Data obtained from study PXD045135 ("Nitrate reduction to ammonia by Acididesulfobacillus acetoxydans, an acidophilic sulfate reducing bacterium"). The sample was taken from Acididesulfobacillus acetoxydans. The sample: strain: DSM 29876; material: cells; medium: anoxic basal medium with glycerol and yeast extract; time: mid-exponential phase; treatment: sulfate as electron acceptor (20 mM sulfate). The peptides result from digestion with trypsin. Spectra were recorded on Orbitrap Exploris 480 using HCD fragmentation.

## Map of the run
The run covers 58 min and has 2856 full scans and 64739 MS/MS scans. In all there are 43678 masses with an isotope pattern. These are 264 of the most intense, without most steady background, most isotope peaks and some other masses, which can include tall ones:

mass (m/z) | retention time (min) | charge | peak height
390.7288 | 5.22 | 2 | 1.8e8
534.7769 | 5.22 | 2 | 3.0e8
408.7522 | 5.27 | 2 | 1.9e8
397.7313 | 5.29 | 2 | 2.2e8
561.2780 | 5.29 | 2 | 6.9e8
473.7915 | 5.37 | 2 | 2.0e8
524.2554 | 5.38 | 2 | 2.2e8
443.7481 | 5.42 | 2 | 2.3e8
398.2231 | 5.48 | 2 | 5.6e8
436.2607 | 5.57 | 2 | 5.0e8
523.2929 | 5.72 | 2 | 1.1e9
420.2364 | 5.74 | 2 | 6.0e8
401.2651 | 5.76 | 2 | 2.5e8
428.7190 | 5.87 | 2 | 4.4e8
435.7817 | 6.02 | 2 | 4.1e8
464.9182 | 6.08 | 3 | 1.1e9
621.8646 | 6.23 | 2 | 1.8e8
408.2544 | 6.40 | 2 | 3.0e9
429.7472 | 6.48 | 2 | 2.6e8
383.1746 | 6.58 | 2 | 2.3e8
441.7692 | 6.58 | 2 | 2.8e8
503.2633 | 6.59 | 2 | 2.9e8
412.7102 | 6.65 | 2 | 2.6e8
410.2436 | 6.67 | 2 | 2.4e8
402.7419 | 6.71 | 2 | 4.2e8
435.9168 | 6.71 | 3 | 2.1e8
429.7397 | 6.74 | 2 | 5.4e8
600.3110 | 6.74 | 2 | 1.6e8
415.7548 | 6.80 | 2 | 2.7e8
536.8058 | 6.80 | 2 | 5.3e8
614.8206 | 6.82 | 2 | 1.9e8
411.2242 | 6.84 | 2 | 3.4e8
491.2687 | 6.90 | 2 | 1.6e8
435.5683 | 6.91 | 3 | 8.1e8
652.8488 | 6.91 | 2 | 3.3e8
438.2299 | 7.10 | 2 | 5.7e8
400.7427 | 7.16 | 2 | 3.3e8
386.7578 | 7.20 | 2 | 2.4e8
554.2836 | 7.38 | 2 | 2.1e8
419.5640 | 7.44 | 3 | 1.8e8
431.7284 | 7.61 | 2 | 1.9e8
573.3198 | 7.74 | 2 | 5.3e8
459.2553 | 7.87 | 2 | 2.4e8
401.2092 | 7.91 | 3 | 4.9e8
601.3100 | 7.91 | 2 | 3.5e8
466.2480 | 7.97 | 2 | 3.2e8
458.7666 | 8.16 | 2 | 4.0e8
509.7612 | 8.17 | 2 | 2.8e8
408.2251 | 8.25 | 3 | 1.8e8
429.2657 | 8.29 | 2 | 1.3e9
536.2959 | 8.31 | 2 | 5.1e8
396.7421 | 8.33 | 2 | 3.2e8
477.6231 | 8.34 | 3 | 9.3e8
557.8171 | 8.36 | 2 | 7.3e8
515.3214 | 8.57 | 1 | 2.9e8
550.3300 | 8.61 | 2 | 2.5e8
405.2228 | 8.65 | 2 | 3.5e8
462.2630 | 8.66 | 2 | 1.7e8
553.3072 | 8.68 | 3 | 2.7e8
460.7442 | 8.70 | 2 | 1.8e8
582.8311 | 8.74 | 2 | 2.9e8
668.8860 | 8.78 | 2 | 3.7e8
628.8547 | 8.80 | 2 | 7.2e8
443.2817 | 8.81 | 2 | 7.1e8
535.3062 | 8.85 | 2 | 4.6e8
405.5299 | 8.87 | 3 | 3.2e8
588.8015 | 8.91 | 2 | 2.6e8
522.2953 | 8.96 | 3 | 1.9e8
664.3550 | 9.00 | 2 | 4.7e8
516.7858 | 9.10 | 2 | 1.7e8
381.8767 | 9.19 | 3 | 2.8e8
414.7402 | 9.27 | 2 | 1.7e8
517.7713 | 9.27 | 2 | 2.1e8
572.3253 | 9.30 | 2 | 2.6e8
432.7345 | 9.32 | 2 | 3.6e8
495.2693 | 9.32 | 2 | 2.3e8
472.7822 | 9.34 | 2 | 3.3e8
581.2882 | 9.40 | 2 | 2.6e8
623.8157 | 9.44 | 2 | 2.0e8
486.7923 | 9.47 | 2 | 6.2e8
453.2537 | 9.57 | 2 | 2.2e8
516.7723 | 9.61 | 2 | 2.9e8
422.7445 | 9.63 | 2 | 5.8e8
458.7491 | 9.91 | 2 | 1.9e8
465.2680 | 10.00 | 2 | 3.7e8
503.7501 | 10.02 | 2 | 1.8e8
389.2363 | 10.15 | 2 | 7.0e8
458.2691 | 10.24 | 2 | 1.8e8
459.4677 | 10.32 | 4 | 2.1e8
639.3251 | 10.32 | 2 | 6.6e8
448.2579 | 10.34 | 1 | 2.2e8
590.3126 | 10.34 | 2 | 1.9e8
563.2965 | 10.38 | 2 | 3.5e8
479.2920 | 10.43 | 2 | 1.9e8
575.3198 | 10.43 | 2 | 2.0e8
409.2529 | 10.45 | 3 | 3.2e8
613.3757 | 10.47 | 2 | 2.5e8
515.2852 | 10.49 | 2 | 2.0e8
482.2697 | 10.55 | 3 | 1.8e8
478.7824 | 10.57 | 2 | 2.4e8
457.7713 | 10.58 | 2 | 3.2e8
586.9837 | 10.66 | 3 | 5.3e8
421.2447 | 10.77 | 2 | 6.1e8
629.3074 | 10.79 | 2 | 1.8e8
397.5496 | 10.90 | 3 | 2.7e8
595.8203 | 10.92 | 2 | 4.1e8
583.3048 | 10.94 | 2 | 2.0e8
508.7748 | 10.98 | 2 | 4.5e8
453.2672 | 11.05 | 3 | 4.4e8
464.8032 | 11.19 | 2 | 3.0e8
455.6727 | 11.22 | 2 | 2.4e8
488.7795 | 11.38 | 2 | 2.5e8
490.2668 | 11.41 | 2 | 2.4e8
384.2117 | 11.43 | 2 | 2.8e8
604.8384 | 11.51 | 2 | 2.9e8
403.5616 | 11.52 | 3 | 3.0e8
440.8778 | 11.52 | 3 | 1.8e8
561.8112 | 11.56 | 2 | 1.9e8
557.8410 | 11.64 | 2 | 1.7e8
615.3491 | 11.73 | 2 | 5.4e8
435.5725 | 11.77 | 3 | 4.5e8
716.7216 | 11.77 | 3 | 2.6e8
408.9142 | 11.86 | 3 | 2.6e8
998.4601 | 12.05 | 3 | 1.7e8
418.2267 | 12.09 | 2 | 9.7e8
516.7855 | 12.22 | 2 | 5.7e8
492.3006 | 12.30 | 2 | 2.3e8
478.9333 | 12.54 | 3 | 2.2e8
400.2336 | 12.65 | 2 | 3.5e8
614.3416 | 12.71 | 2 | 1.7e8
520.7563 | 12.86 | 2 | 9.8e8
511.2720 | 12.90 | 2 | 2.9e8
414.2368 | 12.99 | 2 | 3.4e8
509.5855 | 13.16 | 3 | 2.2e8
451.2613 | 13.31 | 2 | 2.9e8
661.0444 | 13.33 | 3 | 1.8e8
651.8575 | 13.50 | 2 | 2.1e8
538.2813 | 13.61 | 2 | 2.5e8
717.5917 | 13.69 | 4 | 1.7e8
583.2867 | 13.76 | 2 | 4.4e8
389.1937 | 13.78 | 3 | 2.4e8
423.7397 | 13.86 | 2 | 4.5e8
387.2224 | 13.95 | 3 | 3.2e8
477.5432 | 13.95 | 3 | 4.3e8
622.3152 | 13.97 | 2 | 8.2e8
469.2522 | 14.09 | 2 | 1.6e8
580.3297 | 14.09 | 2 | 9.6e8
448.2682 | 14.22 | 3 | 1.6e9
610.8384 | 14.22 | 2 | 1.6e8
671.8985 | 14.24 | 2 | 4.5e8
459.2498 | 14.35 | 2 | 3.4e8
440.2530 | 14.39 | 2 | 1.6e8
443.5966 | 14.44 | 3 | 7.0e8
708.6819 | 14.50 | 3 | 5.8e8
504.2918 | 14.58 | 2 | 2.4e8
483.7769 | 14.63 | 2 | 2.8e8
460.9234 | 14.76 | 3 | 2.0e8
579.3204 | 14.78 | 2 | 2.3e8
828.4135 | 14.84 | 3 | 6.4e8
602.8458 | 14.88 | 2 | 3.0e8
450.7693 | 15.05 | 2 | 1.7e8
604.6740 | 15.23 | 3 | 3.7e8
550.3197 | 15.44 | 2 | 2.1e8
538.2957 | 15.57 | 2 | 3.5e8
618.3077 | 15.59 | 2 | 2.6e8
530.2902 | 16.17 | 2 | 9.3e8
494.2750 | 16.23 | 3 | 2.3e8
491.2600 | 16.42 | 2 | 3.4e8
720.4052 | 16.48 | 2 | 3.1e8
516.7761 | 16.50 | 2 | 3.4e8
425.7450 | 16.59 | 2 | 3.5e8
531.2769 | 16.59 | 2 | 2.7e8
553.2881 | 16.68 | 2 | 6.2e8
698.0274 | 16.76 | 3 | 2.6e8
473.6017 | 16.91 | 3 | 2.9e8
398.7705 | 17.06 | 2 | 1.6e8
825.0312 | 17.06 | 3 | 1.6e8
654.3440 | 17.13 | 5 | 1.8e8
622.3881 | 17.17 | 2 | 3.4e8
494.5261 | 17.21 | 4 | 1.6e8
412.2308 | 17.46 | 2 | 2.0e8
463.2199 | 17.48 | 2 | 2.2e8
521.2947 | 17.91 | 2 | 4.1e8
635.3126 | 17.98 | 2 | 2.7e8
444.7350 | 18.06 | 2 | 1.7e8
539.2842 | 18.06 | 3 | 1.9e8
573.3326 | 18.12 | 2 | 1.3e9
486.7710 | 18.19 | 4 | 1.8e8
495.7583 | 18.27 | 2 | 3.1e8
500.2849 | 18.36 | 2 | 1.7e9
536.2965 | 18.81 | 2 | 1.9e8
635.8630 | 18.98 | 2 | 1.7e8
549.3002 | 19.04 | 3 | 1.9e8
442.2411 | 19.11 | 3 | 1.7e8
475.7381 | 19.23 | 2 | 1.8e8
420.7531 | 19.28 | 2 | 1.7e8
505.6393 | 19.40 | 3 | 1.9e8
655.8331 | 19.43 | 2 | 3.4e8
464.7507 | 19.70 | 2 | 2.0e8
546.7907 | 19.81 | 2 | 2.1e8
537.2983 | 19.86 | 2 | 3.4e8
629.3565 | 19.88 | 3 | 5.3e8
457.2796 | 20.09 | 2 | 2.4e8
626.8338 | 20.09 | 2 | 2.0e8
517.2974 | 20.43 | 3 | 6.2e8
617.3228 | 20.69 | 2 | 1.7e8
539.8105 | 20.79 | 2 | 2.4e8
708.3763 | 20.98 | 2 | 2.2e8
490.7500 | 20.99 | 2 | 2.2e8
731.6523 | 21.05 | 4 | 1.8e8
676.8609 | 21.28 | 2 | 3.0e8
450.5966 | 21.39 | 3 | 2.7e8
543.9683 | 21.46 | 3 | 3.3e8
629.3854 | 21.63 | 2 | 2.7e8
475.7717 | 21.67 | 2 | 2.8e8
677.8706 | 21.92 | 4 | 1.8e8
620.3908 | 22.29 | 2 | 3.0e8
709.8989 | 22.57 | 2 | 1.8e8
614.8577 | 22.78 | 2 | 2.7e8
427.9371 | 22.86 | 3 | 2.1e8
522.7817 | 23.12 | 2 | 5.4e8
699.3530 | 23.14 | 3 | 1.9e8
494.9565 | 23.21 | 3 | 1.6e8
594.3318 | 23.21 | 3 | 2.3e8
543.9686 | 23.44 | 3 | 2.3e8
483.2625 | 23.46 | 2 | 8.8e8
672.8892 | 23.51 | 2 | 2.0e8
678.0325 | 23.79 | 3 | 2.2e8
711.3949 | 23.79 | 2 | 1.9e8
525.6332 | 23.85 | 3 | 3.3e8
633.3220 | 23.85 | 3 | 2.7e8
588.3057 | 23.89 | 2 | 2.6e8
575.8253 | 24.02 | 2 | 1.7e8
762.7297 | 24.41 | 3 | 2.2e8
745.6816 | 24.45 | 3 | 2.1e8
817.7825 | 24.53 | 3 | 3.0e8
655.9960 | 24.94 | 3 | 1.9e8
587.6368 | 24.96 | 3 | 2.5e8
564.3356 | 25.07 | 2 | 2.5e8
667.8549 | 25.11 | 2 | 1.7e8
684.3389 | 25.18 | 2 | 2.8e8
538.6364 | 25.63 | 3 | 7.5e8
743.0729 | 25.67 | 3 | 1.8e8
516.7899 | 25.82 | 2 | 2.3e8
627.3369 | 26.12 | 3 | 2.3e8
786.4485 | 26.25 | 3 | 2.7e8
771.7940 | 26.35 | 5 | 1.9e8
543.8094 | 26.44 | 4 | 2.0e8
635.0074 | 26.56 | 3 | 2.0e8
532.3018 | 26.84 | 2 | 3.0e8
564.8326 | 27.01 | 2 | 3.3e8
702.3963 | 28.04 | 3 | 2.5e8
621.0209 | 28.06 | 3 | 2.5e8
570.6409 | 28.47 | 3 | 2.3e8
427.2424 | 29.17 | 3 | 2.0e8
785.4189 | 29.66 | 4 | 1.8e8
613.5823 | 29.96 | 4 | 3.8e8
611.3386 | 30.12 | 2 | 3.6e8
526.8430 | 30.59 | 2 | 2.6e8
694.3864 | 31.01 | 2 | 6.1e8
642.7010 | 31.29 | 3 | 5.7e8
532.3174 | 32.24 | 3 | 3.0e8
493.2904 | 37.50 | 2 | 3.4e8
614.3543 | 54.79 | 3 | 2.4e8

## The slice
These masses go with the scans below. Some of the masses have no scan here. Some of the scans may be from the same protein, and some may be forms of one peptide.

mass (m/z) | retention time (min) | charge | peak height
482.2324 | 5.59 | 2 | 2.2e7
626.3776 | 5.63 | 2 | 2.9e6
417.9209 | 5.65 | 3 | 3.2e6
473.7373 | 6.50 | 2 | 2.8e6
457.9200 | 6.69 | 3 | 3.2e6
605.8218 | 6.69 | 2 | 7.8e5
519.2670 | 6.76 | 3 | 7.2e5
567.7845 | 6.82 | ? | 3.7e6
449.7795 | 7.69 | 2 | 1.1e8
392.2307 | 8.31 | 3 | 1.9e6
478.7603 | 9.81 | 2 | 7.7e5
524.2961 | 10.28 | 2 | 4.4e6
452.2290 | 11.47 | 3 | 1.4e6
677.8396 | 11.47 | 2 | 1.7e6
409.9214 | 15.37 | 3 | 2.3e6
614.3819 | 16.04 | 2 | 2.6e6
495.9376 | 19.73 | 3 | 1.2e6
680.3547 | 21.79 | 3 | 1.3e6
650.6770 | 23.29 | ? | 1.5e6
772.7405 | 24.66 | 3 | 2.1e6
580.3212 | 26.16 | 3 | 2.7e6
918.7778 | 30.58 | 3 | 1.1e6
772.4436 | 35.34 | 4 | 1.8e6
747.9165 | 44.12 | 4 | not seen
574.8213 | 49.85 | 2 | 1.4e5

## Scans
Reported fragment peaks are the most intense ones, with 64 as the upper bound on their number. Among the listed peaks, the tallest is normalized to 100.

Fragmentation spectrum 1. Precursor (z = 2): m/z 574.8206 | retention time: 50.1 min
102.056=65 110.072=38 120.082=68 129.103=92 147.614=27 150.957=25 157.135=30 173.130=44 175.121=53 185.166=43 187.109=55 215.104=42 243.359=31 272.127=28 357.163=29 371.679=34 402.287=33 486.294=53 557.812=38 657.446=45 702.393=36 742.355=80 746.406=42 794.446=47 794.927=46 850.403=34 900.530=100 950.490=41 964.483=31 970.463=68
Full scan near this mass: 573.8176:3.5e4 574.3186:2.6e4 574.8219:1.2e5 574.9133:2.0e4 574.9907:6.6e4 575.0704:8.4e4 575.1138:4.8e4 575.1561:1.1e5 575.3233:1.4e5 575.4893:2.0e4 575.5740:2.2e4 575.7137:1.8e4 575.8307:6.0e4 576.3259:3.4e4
Candidate sequences: unidentified

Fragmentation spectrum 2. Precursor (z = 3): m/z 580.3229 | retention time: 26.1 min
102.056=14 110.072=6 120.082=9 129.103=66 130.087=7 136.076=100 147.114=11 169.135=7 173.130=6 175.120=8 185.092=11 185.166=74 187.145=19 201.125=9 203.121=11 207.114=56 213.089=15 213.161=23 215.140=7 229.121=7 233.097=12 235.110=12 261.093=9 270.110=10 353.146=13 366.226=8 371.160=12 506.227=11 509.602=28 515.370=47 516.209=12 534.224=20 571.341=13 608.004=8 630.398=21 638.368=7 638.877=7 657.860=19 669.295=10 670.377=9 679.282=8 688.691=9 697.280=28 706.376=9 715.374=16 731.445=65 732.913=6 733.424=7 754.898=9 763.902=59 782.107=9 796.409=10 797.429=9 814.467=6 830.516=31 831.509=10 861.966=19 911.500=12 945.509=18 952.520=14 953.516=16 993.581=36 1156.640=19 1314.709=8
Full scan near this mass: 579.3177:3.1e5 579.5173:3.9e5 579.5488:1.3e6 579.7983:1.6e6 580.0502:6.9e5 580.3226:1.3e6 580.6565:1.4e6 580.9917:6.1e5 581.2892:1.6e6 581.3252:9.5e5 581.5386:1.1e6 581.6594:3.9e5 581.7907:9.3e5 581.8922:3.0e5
Candidate sequences: {"VLPDGTYYVTDVRLK": "99%"}
Peak identities: y1 +K (147.114), y4 +VRL (515.370), y5 +D (630.398), y6 +T (731.445), y6++ (366.226), y7 +V (830.516), y8 +Y (993.581), y9 +Y (1156.640), y11 +GT (1314.709), y11++ (657.860), y12++ +D (715.374), y13++ +P (763.902), y13+++ (509.602), b2 +VL (213.161), y1-H2O (129.103), y1-NH3 (130.087), y13-H2O++ (754.898), a2 (185.166), int(VT-CO) (173.130), int(PD-CO) (185.092), int(VT) (201.125), int(PD) (213.089), int(PDG) (270.110), int(PDGT) (371.160), int(PDGTY) (534.224), imm(Y) (136.076)

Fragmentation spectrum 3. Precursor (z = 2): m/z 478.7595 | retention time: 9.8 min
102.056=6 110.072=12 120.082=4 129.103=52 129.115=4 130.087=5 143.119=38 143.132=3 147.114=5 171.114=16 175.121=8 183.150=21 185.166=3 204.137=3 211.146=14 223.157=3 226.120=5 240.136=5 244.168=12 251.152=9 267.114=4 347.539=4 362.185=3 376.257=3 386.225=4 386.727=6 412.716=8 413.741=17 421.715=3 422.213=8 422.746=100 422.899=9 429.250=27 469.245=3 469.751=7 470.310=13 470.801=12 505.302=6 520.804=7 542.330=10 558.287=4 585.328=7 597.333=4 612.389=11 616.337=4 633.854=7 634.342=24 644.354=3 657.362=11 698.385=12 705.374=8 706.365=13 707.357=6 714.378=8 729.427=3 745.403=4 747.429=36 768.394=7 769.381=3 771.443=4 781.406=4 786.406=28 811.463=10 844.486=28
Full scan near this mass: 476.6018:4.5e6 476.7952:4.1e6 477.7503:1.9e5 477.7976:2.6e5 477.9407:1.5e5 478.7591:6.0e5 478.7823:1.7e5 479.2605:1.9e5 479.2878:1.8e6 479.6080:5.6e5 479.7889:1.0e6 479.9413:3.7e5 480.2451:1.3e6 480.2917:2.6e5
Candidate sequences: {"AVEDLPQGK": "99%"}
Peak identities: y1 +K (147.114), y2 +G (204.137), y4 +PQ (429.250), y5 +L (542.330), y6 +D (657.362), y7 +E (786.406), b2 +AV (171.114), y1-H2O (129.103), y1-NH3 (130.087), y7-H2O (768.394), y7-NH3 (769.381), a2 (143.119), prec-H2O++ (469.751), imm(E) (102.056)

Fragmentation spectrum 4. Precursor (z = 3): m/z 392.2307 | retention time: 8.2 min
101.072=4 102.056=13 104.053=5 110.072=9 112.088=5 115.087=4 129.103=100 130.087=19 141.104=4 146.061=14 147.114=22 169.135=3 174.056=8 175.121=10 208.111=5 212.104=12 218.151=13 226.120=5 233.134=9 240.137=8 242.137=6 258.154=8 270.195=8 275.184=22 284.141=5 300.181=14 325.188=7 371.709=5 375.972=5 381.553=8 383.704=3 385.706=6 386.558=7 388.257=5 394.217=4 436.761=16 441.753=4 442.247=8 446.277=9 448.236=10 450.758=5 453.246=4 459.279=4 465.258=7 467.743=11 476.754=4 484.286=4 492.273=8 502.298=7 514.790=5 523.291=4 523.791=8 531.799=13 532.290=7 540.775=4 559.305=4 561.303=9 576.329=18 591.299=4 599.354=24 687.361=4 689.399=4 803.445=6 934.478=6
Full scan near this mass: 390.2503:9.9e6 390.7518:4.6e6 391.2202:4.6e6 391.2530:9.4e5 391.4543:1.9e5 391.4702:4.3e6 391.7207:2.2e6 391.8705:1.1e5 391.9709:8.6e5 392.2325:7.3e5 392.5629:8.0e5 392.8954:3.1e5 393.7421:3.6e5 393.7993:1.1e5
Candidate sequences: unassigned

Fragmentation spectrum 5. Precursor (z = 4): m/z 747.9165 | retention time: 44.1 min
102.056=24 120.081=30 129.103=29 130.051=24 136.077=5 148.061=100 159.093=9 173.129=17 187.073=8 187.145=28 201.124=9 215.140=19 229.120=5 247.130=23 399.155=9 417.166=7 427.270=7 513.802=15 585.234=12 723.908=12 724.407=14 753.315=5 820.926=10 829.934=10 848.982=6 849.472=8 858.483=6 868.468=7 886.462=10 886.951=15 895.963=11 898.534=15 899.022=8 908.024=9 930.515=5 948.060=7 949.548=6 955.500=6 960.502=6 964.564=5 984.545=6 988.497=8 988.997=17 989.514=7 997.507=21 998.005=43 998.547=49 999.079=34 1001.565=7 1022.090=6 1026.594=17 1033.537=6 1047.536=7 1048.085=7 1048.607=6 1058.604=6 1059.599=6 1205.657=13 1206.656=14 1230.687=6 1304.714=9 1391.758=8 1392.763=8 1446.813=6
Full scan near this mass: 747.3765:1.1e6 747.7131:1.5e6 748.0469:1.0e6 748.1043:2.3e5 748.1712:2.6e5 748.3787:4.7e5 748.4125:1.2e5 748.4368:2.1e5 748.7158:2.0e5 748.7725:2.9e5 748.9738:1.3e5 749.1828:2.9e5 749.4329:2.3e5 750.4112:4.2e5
Candidate sequences: {"TLVEAEVPVKYISEVTGFPEILDGRVK": "60%"}
Peak identities: y9 (1026.594), y9++ (513.802), y11 +GF (1230.687), y23+++ (849.472), b2 +TL (215.140), y1-H2O (129.103), b10-H2O (1048.607), a2 (187.145), imm(E) (102.056), imm(F) (120.081), imm(Y) (136.077)

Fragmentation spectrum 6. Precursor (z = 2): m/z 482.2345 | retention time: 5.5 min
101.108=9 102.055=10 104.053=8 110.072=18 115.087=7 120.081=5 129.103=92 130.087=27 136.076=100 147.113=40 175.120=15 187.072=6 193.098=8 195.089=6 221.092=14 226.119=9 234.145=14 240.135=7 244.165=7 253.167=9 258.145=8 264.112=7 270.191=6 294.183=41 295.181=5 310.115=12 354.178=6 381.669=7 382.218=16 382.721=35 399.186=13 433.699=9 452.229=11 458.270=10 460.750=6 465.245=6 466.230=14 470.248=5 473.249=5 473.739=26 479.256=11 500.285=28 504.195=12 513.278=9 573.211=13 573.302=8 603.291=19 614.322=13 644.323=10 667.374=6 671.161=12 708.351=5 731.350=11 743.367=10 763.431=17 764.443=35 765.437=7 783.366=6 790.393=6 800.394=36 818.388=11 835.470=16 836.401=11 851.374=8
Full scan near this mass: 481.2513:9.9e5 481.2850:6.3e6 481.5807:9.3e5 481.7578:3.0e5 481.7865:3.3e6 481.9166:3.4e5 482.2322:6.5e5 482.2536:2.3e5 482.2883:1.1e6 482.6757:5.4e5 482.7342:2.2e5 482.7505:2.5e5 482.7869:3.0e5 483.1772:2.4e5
Candidate sequences: {"YGENPQQK": "99%"}
Peak identities: y1 +K (147.113), y4 +PQQ (500.285), y5 +N (614.322), y6 +E (743.367), y7 +G (800.394), b2 +YG (221.092), y1-H2O (129.103), y1-NH3 (130.087), y2-NH3 (258.145), y7-NH3 (783.366), a2 (193.098), int(PQQ) (354.178), imm(K) (101.108), imm(E) (102.055), imm(Y) (136.076)

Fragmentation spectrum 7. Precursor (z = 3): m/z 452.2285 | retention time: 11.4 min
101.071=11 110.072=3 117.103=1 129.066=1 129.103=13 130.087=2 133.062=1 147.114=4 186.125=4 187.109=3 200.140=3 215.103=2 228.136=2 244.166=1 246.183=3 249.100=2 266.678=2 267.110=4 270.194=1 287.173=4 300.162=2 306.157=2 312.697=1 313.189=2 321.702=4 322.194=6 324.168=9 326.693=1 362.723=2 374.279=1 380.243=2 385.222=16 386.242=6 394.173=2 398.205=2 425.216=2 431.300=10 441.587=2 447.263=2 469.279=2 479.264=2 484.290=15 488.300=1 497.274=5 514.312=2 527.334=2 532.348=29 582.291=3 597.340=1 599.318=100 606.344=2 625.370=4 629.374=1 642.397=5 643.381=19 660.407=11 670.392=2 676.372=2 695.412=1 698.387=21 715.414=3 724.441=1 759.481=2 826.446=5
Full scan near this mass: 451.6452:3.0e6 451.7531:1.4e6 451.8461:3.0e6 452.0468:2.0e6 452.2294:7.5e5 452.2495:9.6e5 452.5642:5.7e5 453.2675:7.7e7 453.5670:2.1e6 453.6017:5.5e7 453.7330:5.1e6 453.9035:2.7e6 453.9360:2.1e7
Candidate sequences: {"DQTWEPKPEPK": "90%"}
Peak identities: y1 +K (147.114), y2 +P (244.166), y3++ +E (187.109), y6 +PKP (695.412), y1-H2O (129.103), y1-NH3 (130.087), imm(Q) (101.071)

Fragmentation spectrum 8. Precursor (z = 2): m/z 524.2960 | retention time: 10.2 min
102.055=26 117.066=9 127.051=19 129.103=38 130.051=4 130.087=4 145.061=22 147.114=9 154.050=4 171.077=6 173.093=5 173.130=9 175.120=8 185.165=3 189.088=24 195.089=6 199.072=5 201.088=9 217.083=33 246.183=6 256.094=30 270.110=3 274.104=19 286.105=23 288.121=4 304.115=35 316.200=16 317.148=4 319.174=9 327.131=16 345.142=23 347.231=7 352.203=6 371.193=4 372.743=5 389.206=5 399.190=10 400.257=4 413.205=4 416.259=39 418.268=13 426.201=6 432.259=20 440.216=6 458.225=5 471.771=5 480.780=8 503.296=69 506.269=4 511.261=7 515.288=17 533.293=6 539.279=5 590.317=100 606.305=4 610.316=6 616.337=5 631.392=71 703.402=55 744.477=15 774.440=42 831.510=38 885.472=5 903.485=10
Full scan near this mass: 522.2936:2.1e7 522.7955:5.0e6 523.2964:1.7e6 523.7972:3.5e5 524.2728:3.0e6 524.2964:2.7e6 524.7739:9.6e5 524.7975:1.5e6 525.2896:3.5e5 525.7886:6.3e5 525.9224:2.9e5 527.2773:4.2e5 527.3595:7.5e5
Candidate sequences: {"SESIKALSGR": "99%"}
Peak identities: y1 +R (175.120), y3 +SG (319.174), y4 +L (432.259), y5 +A (503.296), y6 +K (631.392), y6++ (316.200), y7 +I (744.477), y7++ (372.743), y8 +S (831.510), y8++ (416.259), y9++ +E (480.780), b2 +SE (217.083), b3 +S (304.115), b6 +IKA (616.337), y9-H2O++ (471.771), b2-H2O (199.072), b3-H2O (286.105), b4-H2O (399.190), a2 (189.088), prec-H2O++ (515.288), int(SIKA) (400.257), imm(E) (102.055)
Further peaks fit a co-eluting peptide: GSEALGDATVK, 2+, precursor 524.27. Ions: b2 (145.061), y1 (147.114), y2 (246.183), b3 (274.104), b4 (345.142), y3 (347.231), y4 (418.268), b5 (458.225), y5 (533.293), y6 (590.317), y7 (703.402), y8 (774.440), y9 (903.485)

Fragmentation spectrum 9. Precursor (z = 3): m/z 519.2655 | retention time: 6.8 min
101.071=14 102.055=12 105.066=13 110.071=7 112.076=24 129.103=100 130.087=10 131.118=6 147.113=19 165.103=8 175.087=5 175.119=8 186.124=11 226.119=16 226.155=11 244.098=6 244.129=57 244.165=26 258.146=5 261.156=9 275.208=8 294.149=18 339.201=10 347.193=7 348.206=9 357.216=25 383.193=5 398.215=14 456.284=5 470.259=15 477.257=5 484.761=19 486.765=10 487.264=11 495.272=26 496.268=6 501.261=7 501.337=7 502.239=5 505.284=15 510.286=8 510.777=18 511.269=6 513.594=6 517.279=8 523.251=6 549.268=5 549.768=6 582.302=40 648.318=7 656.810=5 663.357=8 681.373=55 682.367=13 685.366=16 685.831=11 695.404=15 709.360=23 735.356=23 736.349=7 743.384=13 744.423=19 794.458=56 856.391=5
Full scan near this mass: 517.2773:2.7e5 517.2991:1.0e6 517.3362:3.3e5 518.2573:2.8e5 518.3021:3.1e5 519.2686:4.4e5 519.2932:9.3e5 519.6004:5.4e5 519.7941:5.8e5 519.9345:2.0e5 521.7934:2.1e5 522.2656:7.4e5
Candidate sequences: {"GKDQTW[Oxidation]EPKPEPK": "35%"}
Peak identities: y1 +K (147.113), y2 +P (244.165), y4 +PE (470.259), y6 +PK (695.404), y6++ (348.206), y11++ (685.831), b2 +GK (186.124), b11++ (656.810), y1-H2O (129.103), y1-NH3 (130.087), y2-H2O (226.155), y6-H2O++ (339.201), imm(Q) (101.071), imm(E) (102.055)

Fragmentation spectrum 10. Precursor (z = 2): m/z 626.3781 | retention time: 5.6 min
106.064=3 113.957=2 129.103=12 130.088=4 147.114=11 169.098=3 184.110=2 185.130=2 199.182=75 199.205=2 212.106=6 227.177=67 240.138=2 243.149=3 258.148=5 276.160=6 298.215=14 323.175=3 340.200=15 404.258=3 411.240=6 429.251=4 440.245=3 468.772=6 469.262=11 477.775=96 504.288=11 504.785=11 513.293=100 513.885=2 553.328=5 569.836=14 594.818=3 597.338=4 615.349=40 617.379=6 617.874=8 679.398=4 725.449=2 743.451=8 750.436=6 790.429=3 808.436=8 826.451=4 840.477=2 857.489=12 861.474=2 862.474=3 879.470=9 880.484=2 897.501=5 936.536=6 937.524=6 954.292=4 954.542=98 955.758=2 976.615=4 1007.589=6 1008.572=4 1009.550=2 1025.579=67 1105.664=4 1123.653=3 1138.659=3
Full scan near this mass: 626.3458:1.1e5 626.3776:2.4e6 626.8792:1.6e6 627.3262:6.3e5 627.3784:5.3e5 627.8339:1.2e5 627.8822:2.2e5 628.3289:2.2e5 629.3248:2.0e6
Candidate sequences: {"LIAPNKPNKEK": "99%"}
Peak identities: y1 +K (147.114), y2 +E (276.160), y5 +PNK (615.349), y6 +K (743.451), y7 +N (857.489), y7++ (429.251), y8 +P (954.542), y8++ (477.775), y9 +A (1025.579), y9++ (513.293), y10 +I (1138.659), y10++ (569.836), b2 +LI (227.177), b3 +A (298.215), b10++ (553.328), y1-H2O (129.103), y1-NH3 (130.088), y2-H2O (258.148), y5-H2O (597.338), y8-H2O (936.536), y8-NH3 (937.524), y8-H2O++ (468.772), y8-NH3++ (469.262), y9-H2O++ (504.288), y9-NH3++ (504.785), a2 (199.182), prec-H2O++ (617.379), int(AP) (169.098), int(PN-CO) (184.110), int(IA) (185.130), int(PN) (212.106), int(NK) (243.149), int(PNK) (340.200), int(APNK) (411.240), int(PNKPNK) (679.398)

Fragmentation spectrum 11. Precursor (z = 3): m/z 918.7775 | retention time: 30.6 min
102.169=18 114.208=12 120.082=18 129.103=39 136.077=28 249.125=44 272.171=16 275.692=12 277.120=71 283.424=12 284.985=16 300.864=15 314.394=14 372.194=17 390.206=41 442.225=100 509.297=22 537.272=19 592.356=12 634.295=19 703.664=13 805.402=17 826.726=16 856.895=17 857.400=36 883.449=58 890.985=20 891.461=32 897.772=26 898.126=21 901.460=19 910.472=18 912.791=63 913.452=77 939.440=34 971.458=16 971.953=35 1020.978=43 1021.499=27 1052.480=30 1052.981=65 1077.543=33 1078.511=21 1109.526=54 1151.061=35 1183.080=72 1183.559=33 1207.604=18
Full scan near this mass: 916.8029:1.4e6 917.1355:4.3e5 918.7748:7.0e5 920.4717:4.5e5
Candidate sequences: {"EFLFLYDIKM[Oxidation]GNPN[Deamidated]GDPDENRPR": "80%"}
Peak identities: y2 +PR (272.171), y7 (883.449), y7++ (442.225), y11++ (634.295), y15++ (857.400), y17++ +DI (971.458), y18++ +Y (1052.981), y19++ +L (1109.526), y20++ +F (1183.080), b2 +EF (277.120), b3 +L (390.206), b4 +F (537.272), y18-CH4SO++ (1020.978), y20-CH4SO++ (1151.061), b3-H2O (372.194), a2 (249.125), imm(F) (120.082), imm(Y) (136.077), y17++ iso1 (971.953)

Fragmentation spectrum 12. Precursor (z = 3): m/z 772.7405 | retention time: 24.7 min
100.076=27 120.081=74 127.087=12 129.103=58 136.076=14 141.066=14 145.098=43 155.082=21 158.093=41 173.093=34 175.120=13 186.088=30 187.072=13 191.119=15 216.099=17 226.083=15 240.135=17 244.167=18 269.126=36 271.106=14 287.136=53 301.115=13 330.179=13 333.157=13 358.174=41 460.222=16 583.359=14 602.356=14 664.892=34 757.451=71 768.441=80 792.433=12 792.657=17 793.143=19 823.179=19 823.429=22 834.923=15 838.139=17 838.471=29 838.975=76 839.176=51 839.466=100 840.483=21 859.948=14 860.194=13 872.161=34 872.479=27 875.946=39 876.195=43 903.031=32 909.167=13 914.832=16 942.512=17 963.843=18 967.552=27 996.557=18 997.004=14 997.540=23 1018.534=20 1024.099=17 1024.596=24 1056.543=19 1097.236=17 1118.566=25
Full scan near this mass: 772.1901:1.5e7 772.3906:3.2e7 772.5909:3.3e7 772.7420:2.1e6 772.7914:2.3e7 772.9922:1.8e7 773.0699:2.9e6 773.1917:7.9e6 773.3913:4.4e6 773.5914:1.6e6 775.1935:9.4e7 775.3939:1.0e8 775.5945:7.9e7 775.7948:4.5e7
Candidate sequences: no reliable match

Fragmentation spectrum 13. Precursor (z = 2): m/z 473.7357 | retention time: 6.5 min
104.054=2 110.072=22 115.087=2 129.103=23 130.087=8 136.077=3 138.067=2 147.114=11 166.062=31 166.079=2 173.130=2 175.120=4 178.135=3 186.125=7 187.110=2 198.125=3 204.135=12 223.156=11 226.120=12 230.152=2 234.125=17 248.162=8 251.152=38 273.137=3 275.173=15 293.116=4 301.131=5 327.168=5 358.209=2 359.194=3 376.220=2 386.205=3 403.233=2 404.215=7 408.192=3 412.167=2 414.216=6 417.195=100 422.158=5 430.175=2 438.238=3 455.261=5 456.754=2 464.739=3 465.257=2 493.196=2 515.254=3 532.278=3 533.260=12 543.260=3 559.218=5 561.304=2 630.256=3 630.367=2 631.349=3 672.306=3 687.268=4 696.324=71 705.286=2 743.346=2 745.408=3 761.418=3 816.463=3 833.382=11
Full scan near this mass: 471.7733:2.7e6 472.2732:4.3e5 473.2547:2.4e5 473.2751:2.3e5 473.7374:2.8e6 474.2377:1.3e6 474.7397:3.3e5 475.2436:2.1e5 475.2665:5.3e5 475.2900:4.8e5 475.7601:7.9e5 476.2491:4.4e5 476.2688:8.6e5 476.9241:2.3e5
Candidate sequences: {"IHYEEAGK": "99%"}
Peak identities: y1 +K (147.114), y2 +G (204.135), y3 +A (275.173), y4 +E (404.215), y5 +E (533.260), y6 +Y (696.324), y7 +H (833.382), y7++ (417.195), b2 +IH (251.152), b3 +Y (414.216), b4 +E (543.260), b5 +E (672.306), b6 +A (743.346), y1-H2O (129.103), y1-NH3 (130.087), y2-H2O (186.125), y2-NH3 (187.110), y4-H2O (386.205), y5-H2O (515.254), y7-H2O++ (408.192), a2 (223.156), int(HY-CO) (273.137), int(YE) (293.116), int(HY) (301.131), int(HYE-H2O) (412.167), int(YEE) (422.158), int(HYE) (430.175), int(YEEA) (493.196), int(HYEE) (559.218), imm(H) (110.072), imm(Y) (136.077)

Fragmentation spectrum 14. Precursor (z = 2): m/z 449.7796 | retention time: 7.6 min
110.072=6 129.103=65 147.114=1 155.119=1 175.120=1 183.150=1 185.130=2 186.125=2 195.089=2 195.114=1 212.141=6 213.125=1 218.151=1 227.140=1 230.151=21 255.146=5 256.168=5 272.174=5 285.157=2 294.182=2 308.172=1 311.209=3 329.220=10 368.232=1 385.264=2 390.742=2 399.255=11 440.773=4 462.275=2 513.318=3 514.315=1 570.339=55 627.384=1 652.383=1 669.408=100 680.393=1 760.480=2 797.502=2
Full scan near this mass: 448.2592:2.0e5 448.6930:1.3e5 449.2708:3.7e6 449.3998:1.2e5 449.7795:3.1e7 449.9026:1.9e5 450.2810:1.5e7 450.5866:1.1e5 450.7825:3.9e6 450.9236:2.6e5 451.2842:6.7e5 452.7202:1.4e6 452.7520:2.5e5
Candidate sequences: {"TKVGQIPR": "99%"}
Peak identities: y1 +R (175.120), y2 +P (272.174), y4 +QI (513.318), y5 +G (570.339), y6 +V (669.408), y7 +K (797.502), y7++ (399.255), b2 +TK (230.151), b3 +V (329.220), b6 +GQI (627.384), y2-NH3 (255.146), y6-NH3 (652.383), y7-NH3++ (390.742), b2-H2O (212.141), b2-NH3 (213.125), b3-H2O (311.209), b4-H2O (368.232), prec-H2O++ (440.773), int(VGQ) (285.157)
Further peaks fit a co-eluting peptide: HGIKPFAK, 2+, precursor 449.27. Ions: y1 (147.114), b2 (195.089), y2 (218.151), b3 (308.172), y4 (462.275), b6 (680.393), y7 (760.480)

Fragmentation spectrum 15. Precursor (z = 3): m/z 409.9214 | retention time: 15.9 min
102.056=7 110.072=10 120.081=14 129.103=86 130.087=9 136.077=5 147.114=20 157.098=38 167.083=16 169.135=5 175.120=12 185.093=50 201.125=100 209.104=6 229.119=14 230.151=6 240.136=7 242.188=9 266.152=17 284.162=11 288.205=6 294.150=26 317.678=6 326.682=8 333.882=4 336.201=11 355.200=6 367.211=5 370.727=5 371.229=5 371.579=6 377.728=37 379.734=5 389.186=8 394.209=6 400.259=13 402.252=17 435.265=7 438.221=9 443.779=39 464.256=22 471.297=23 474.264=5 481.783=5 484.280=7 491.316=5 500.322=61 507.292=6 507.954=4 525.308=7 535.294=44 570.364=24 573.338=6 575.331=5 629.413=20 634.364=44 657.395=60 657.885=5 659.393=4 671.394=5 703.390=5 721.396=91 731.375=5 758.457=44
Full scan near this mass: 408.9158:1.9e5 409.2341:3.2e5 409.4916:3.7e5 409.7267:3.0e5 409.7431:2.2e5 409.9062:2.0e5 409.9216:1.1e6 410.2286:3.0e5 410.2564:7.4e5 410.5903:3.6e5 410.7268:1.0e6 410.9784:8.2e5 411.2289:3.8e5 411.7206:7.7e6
Candidate sequences: {"DILKEKVNLR": "99%"}
Peak identities: y1 +R (175.120), y2 +L (288.205), y3 +N (402.252), y5 +KV (629.413), y6 +E (758.457), y6++ (379.734), y7++ +K (443.779), y8++ +L (500.322), y8+++ (333.882), y9+++ +I (371.579), b2 +DI (229.119), y6-H2O++ (370.727), y7-NH3++ (435.265), y8-H2O++ (491.316), a2 (201.125), int(LKE) (371.229), imm(E) (102.056)

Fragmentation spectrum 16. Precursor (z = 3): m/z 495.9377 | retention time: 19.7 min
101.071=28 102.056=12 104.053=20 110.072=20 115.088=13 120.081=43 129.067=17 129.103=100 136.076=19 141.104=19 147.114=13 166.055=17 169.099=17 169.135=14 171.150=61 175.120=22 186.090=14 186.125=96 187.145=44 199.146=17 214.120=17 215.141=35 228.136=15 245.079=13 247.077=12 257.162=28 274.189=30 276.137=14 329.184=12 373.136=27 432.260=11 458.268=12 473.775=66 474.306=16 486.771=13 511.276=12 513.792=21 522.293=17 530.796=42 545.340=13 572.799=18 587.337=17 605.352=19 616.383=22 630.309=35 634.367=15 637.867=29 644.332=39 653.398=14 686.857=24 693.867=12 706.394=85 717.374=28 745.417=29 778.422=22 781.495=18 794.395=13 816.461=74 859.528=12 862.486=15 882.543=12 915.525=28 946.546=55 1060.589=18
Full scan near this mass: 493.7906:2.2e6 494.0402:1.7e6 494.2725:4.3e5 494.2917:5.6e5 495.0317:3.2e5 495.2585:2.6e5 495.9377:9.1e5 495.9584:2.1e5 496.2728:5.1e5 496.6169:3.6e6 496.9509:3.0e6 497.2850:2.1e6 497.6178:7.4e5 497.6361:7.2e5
Candidate sequences: {"VVDEQVAEALKER": "99%"}
Peak identities: y1 +R (175.120), y3 +KE (432.260), y4 +L (545.340), y5 +A (616.383), y6 +E (745.417), y7 +A (816.461), y8 +V (915.525), y8++ (458.268), y9++ +Q (522.293), y11++ +DE (644.332), y12++ +V (693.867), b2 +VV (199.146), y9-NH3++ (513.792), a2 (171.150), int(DEQ) (373.136), imm(Q) (101.071), imm(E) (102.056)
Further peaks fit a co-eluting peptide: GAGVTMSLVR, 2+, precursor 495.78. Ions: b2 (129.067), b3 (186.090), y2 (274.189), y4 (474.306), y6 (706.394), y8 (862.486)

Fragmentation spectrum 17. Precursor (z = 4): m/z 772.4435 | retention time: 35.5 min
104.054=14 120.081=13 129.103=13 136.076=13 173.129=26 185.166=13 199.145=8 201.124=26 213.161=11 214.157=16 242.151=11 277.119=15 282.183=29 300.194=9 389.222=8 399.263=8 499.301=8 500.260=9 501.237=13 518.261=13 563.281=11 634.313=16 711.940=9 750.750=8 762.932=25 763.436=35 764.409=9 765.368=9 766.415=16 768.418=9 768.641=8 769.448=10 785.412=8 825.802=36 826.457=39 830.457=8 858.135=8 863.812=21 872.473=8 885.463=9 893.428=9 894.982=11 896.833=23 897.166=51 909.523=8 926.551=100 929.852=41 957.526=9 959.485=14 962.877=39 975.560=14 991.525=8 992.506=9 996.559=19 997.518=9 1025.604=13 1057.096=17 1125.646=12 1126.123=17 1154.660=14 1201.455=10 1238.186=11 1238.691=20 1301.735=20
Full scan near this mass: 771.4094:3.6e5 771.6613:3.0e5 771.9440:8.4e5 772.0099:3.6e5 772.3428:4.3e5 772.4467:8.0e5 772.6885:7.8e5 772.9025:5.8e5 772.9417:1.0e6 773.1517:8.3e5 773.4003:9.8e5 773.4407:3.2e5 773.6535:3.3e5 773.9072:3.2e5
Candidate sequences: {"VTVVVNPQHYGEILDVLREKGQIPAGVR": "90%"}
Peak identities: y5 (499.301), y13++ (711.940), y14++ +D (769.448), y18++ (975.560), y19++ +Y (1057.096), y20++ +H (1125.646), y20+++ (750.750), y22+++ +PQ (825.802), y23+++ +N (863.812), y24+++ +V (896.833), y25+++ +V (929.852), y26+++ +V (962.877), y27+++ +T (996.559), b2 +VT (201.124), b3 +V (300.194), b4 +V (399.263), b22++ (1238.186), b3-H2O (282.183), b9-NH3 (957.526), b14-H2O++ (766.415), a2 (173.129), imm(Y) (136.076), y24+++ iso1 (897.166), b22++ iso1 (1238.691)
Further peaks fit a co-eluting peptide: QLFEVPIQAVVGSR, 2+, precursor 771.94. Ions: b2 (242.151), b3 (389.222), b4 (518.261), y9 (926.551), y11 (1154.660), y12 (1301.735)

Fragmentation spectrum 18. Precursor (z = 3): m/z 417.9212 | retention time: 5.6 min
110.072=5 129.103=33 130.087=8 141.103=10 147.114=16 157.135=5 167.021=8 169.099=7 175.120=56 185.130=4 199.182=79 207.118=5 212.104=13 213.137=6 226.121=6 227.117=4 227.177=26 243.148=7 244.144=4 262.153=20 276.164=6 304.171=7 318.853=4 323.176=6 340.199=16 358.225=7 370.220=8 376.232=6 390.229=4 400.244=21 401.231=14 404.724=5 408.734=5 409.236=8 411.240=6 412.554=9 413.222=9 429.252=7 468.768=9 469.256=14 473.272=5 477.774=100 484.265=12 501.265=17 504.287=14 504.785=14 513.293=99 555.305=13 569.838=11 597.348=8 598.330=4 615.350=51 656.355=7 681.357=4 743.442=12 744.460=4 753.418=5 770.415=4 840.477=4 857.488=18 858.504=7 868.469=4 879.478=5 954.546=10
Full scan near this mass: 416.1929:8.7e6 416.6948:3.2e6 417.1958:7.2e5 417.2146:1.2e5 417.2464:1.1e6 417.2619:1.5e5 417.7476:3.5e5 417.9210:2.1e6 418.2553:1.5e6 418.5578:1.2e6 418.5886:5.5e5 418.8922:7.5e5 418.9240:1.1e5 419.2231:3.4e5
Same neutral mass as scan 10, in a different charge state and at about the same time. Recurring here: that scan's y5, y6, y7, y7++, y8, y8++, y9++ and y10++.
Candidate sequences: {"LIAPNKPNKEK": "99%"}
Peak identities: y1 +K (147.114), y5 (615.350), y6 +K (743.442), y7 +N (857.488), y7++ (429.252), y8 +P (954.546), y8++ (477.774), y8+++ (318.853), y9++ +A (513.293), y10++ +I (569.838), b2 +LI (227.177), y1-H2O (129.103), y1-NH3 (130.087), y4-NH3 (501.265), y5-NH3 (598.330), y8-H2O++ (468.768), y8-NH3++ (469.256), y9-H2O++ (504.287), y9-NH3++ (504.785), a2 (199.182), int(AP-CO) (141.103), int(IA-CO) (157.135), int(AP) (169.099), int(IA) (185.130), int(PN) (212.104), int(NK) (243.148), int(PNK) (340.199), int(APNK) (411.240)
Further peaks fit a co-eluting peptide: VRNMPTAAHTR, 3+, precursor 418.56. Ions: y1 (175.120), b3 (370.220), y4 (484.265), y5 (555.305), y6 (656.355)

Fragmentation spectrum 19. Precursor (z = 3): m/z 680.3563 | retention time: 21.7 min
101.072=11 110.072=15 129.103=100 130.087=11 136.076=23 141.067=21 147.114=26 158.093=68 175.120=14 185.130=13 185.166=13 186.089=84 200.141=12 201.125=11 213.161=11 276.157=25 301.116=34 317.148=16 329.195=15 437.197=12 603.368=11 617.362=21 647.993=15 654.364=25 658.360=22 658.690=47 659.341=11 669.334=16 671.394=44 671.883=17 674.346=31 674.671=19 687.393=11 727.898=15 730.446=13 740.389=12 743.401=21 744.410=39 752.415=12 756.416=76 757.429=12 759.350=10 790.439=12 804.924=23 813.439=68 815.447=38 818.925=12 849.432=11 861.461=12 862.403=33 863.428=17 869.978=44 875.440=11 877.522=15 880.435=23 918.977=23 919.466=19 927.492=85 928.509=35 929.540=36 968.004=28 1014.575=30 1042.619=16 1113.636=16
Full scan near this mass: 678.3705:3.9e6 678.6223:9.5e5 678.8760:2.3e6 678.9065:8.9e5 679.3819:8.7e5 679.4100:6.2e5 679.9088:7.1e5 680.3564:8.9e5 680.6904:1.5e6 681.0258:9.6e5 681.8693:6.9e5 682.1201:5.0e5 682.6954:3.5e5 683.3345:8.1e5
Candidate sequences: {"NADLNGFGHVHFLGGKVEK": "99%"}
Peak identities: y1 +K (147.114), y2 +E (276.157), y6 (617.362), y7 +L (730.446), y8 +F (877.522), y9 +H (1014.575), y10 +V (1113.636), y12++ +GH (654.364), y13++ +F (727.898), y14++ +G (756.416), y15++ +N (813.439), y16++ +L (869.978), y17++ +D (927.492), b2 +NA (186.089), b3 +D (301.116), y1-H2O (129.103), y1-NH3 (130.087), y15-NH3++ (804.924), y16-NH3++ (861.461), y17-NH3++ (918.977), a2 (158.093), prec-H2O+++ (674.346), prec-NH3+++ (674.671), imm(H) (110.072)

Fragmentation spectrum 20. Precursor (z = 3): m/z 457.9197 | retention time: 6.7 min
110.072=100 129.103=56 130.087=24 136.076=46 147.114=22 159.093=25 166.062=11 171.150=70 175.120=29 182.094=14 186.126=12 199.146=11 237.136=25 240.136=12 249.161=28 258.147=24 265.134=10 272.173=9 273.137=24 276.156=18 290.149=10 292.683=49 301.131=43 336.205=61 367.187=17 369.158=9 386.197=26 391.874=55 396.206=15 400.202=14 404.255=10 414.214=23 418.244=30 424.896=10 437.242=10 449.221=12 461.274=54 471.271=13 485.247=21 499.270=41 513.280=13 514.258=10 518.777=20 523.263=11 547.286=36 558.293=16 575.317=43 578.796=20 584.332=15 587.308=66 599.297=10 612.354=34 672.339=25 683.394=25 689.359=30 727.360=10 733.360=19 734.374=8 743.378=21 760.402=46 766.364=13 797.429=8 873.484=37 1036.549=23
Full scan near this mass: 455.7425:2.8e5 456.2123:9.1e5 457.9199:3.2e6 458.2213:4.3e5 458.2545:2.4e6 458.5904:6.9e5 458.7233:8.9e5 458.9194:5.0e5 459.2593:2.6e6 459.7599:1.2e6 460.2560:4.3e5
Candidate sequences: {"VVHYLANNGKEK": "99%"}
Peak identities: y1 +K (147.114), y2 +E (276.156), y3 +K (404.255), y4 +G (461.274), y5 +N (575.317), y6 +N (689.359), y7 +A (760.402), y8 +L (873.484), y8++ (437.242), y9 +Y (1036.549), y9++ (518.777), y10++ +H (587.308), y10+++ (391.874), y11+++ +V (424.896), b2 +VV (199.146), b3 +H (336.205), b4 +Y (499.270), b5 +L (612.354), b6 +A (683.394), b7 +N (797.429), y1-H2O (129.103), y1-NH3 (130.087), y2-H2O (258.147), y5-NH3 (558.293), y6-NH3 (672.339), y7-NH3 (743.378), y10-NH3++ (578.796), a2 (171.150), a4 (471.271), int(GK) (186.126), int(VH) (237.136), int(HY-CO) (273.137), int(HY) (301.131), int(VHY) (400.202), int(HYL) (414.214), imm(H) (110.072), imm(Y) (136.076)

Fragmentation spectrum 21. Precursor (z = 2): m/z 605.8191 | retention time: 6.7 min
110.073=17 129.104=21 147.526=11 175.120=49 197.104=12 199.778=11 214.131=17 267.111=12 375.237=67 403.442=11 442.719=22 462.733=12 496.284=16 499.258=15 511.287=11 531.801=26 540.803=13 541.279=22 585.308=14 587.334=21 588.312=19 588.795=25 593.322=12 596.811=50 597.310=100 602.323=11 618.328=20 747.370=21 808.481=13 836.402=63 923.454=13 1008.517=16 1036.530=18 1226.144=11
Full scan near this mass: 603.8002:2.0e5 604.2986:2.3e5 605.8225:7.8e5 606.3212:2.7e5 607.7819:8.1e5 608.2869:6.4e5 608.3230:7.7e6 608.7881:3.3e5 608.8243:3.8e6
Candidate sequences: {"GRIHEGADSIR": "99%"}
Peak identities: y1 +R (175.120), y3 +SI (375.237), y6 +GAD (618.328), y7 +E (747.370), y8++ +H (442.719), y9++ +I (499.258), b2 +GR (214.131), b5 +IHE (593.322), b8 +GAD (836.402), b9 +S (923.454), b10 +I (1036.530), b2-NH3 (197.104), prec-H2O++ (596.811), prec-NH3++ (597.310), int(HE) (267.111), imm(H) (110.073)

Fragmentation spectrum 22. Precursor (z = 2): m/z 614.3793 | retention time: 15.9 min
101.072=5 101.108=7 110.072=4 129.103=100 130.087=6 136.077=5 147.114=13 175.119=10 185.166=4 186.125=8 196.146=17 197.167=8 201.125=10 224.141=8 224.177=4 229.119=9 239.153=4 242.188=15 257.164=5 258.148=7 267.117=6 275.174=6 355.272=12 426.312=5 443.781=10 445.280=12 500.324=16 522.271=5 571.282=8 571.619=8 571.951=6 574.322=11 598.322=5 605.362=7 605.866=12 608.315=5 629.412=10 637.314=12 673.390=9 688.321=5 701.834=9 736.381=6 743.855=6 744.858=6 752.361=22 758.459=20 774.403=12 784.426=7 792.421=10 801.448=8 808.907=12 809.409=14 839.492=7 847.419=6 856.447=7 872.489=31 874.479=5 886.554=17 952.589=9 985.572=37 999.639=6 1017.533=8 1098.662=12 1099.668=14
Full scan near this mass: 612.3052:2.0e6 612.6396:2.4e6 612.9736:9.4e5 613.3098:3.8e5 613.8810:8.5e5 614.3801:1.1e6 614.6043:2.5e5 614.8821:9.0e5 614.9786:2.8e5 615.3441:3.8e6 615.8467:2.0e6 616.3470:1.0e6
The same neutral mass as scan 15, at another charge and at about the same time. Shared peaks include that scan's b2, y1, y5, y6, y7++ and y8++.
Candidate sequences: {"DILKEKVNLR": "90%"}
Peak identities: y1 +R (175.119), y5 (629.412), y6 +E (758.459), y7 +K (886.554), y7++ (443.781), y8 +L (999.639), y8++ (500.324), b2 +DI (229.119), a2 (201.125), prec-NH3++ (605.866), imm(K) (101.108)
Further peaks fit a co-eluting peptide: KLIAQVEGLQK, 2+, precursor 613.88. Ions: y1 (147.114), b2 (242.188), y2 (275.174), b3 (355.272), b4 (426.312), y4 (445.280), y5 (574.322), y6 (673.390), y7 (801.448), y8 (872.489), b9 (952.589), y9 (985.572), y10 (1098.662)

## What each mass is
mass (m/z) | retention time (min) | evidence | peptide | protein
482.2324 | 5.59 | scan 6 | YGENPQQK | purH
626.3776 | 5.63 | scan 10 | LIAPNKPNKEK | nuoA
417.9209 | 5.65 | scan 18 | LIAPNKPNKEK | nuoA
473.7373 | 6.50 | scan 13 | IHYEEAGK | Alpha/beta hydrolase fold-1 (A0A8S0VWB0)
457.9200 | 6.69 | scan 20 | VVHYLANNGKEK | CRISPR-associated protein Csh2 (A0A8S0XCT7)
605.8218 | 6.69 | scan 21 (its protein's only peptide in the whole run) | GRIHEGADSIR | Peptidase S8/S53 domain protein (A0A8S0XA87) (rests on one peptide)
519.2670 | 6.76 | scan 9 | GKDQTW[Oxidation]EPKPEPK (only a guess) | CRISPR-associated protein Csh2 (A0A8S0XCT7), if the peptide is right
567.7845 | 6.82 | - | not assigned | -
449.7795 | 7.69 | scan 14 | TKVGQIPR | CRISPR-associated protein Csh2 (A0A8S0XCT7)
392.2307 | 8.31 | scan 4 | not assigned | -
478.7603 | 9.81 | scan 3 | AVEDLPQGK | CRISPR-associated protein Csh2 (A0A8S0XCT7)
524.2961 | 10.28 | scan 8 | SESIKALSGR | CRISPR-associated protein Csh2 (A0A8S0XCT7)
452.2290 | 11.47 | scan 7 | DQTWEPKPEPK | CRISPR-associated protein Csh2 (A0A8S0XCT7)
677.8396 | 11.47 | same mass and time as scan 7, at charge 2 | DQTWEPKPEPK | CRISPR-associated protein Csh2 (A0A8S0XCT7)
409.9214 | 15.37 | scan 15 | DILKEKVNLR | purH
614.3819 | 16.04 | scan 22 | DILKEKVNLR | purH
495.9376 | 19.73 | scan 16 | VVDEQVAEALKER | purH
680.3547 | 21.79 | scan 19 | NADLNGFGHVHFLGGKVEK | 23S rRNA (Uracil(1939)-C(5))-methyltransferase RlmD (A0A8S0X6B6)
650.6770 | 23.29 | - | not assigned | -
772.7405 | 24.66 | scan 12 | not assigned | -
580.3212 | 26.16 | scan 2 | VLPDGTYYVTDVRLK | CRISPR-associated protein Csh2 (A0A8S0XCT7)
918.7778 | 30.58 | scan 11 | EFLFLYDIKM[Oxidation]GNPN[Deamidated]GDPDENRPR (uncertain) | CRISPR-associated protein Csh2 (A0A8S0XCT7), if the peptide is right
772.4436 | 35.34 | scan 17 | VTVVVNPQHYGEILDVLREKGQIPAGVR | purH
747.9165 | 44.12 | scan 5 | TLVEAEVPVKYISEVTGFPEILDGRVK (uncertain) | purH, if the peptide is right
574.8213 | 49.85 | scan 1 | not assigned | -

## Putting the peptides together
- Scans 2, 3, 7, 8, 14 and 20: 6 peptides of CRISPR-associated protein Csh2 (DEACI_0126, A0A8S0XCT7). These scans cover residues 2-11, 36-50, 80-91, 129-139, 229-236 and 320-328 of its 328 residues. Scans 9 and 11 may belong here too.
- Scans 6, 15, 16, 17 and 22: 4 peptides of Bifunctional purine biosynthesis protein PurH (purH, A0A8S0VWK8). These scans cover residues 140-167, 215-222, 310-322 and 338-347 of its 510 residues. Scan 5 may belong here too.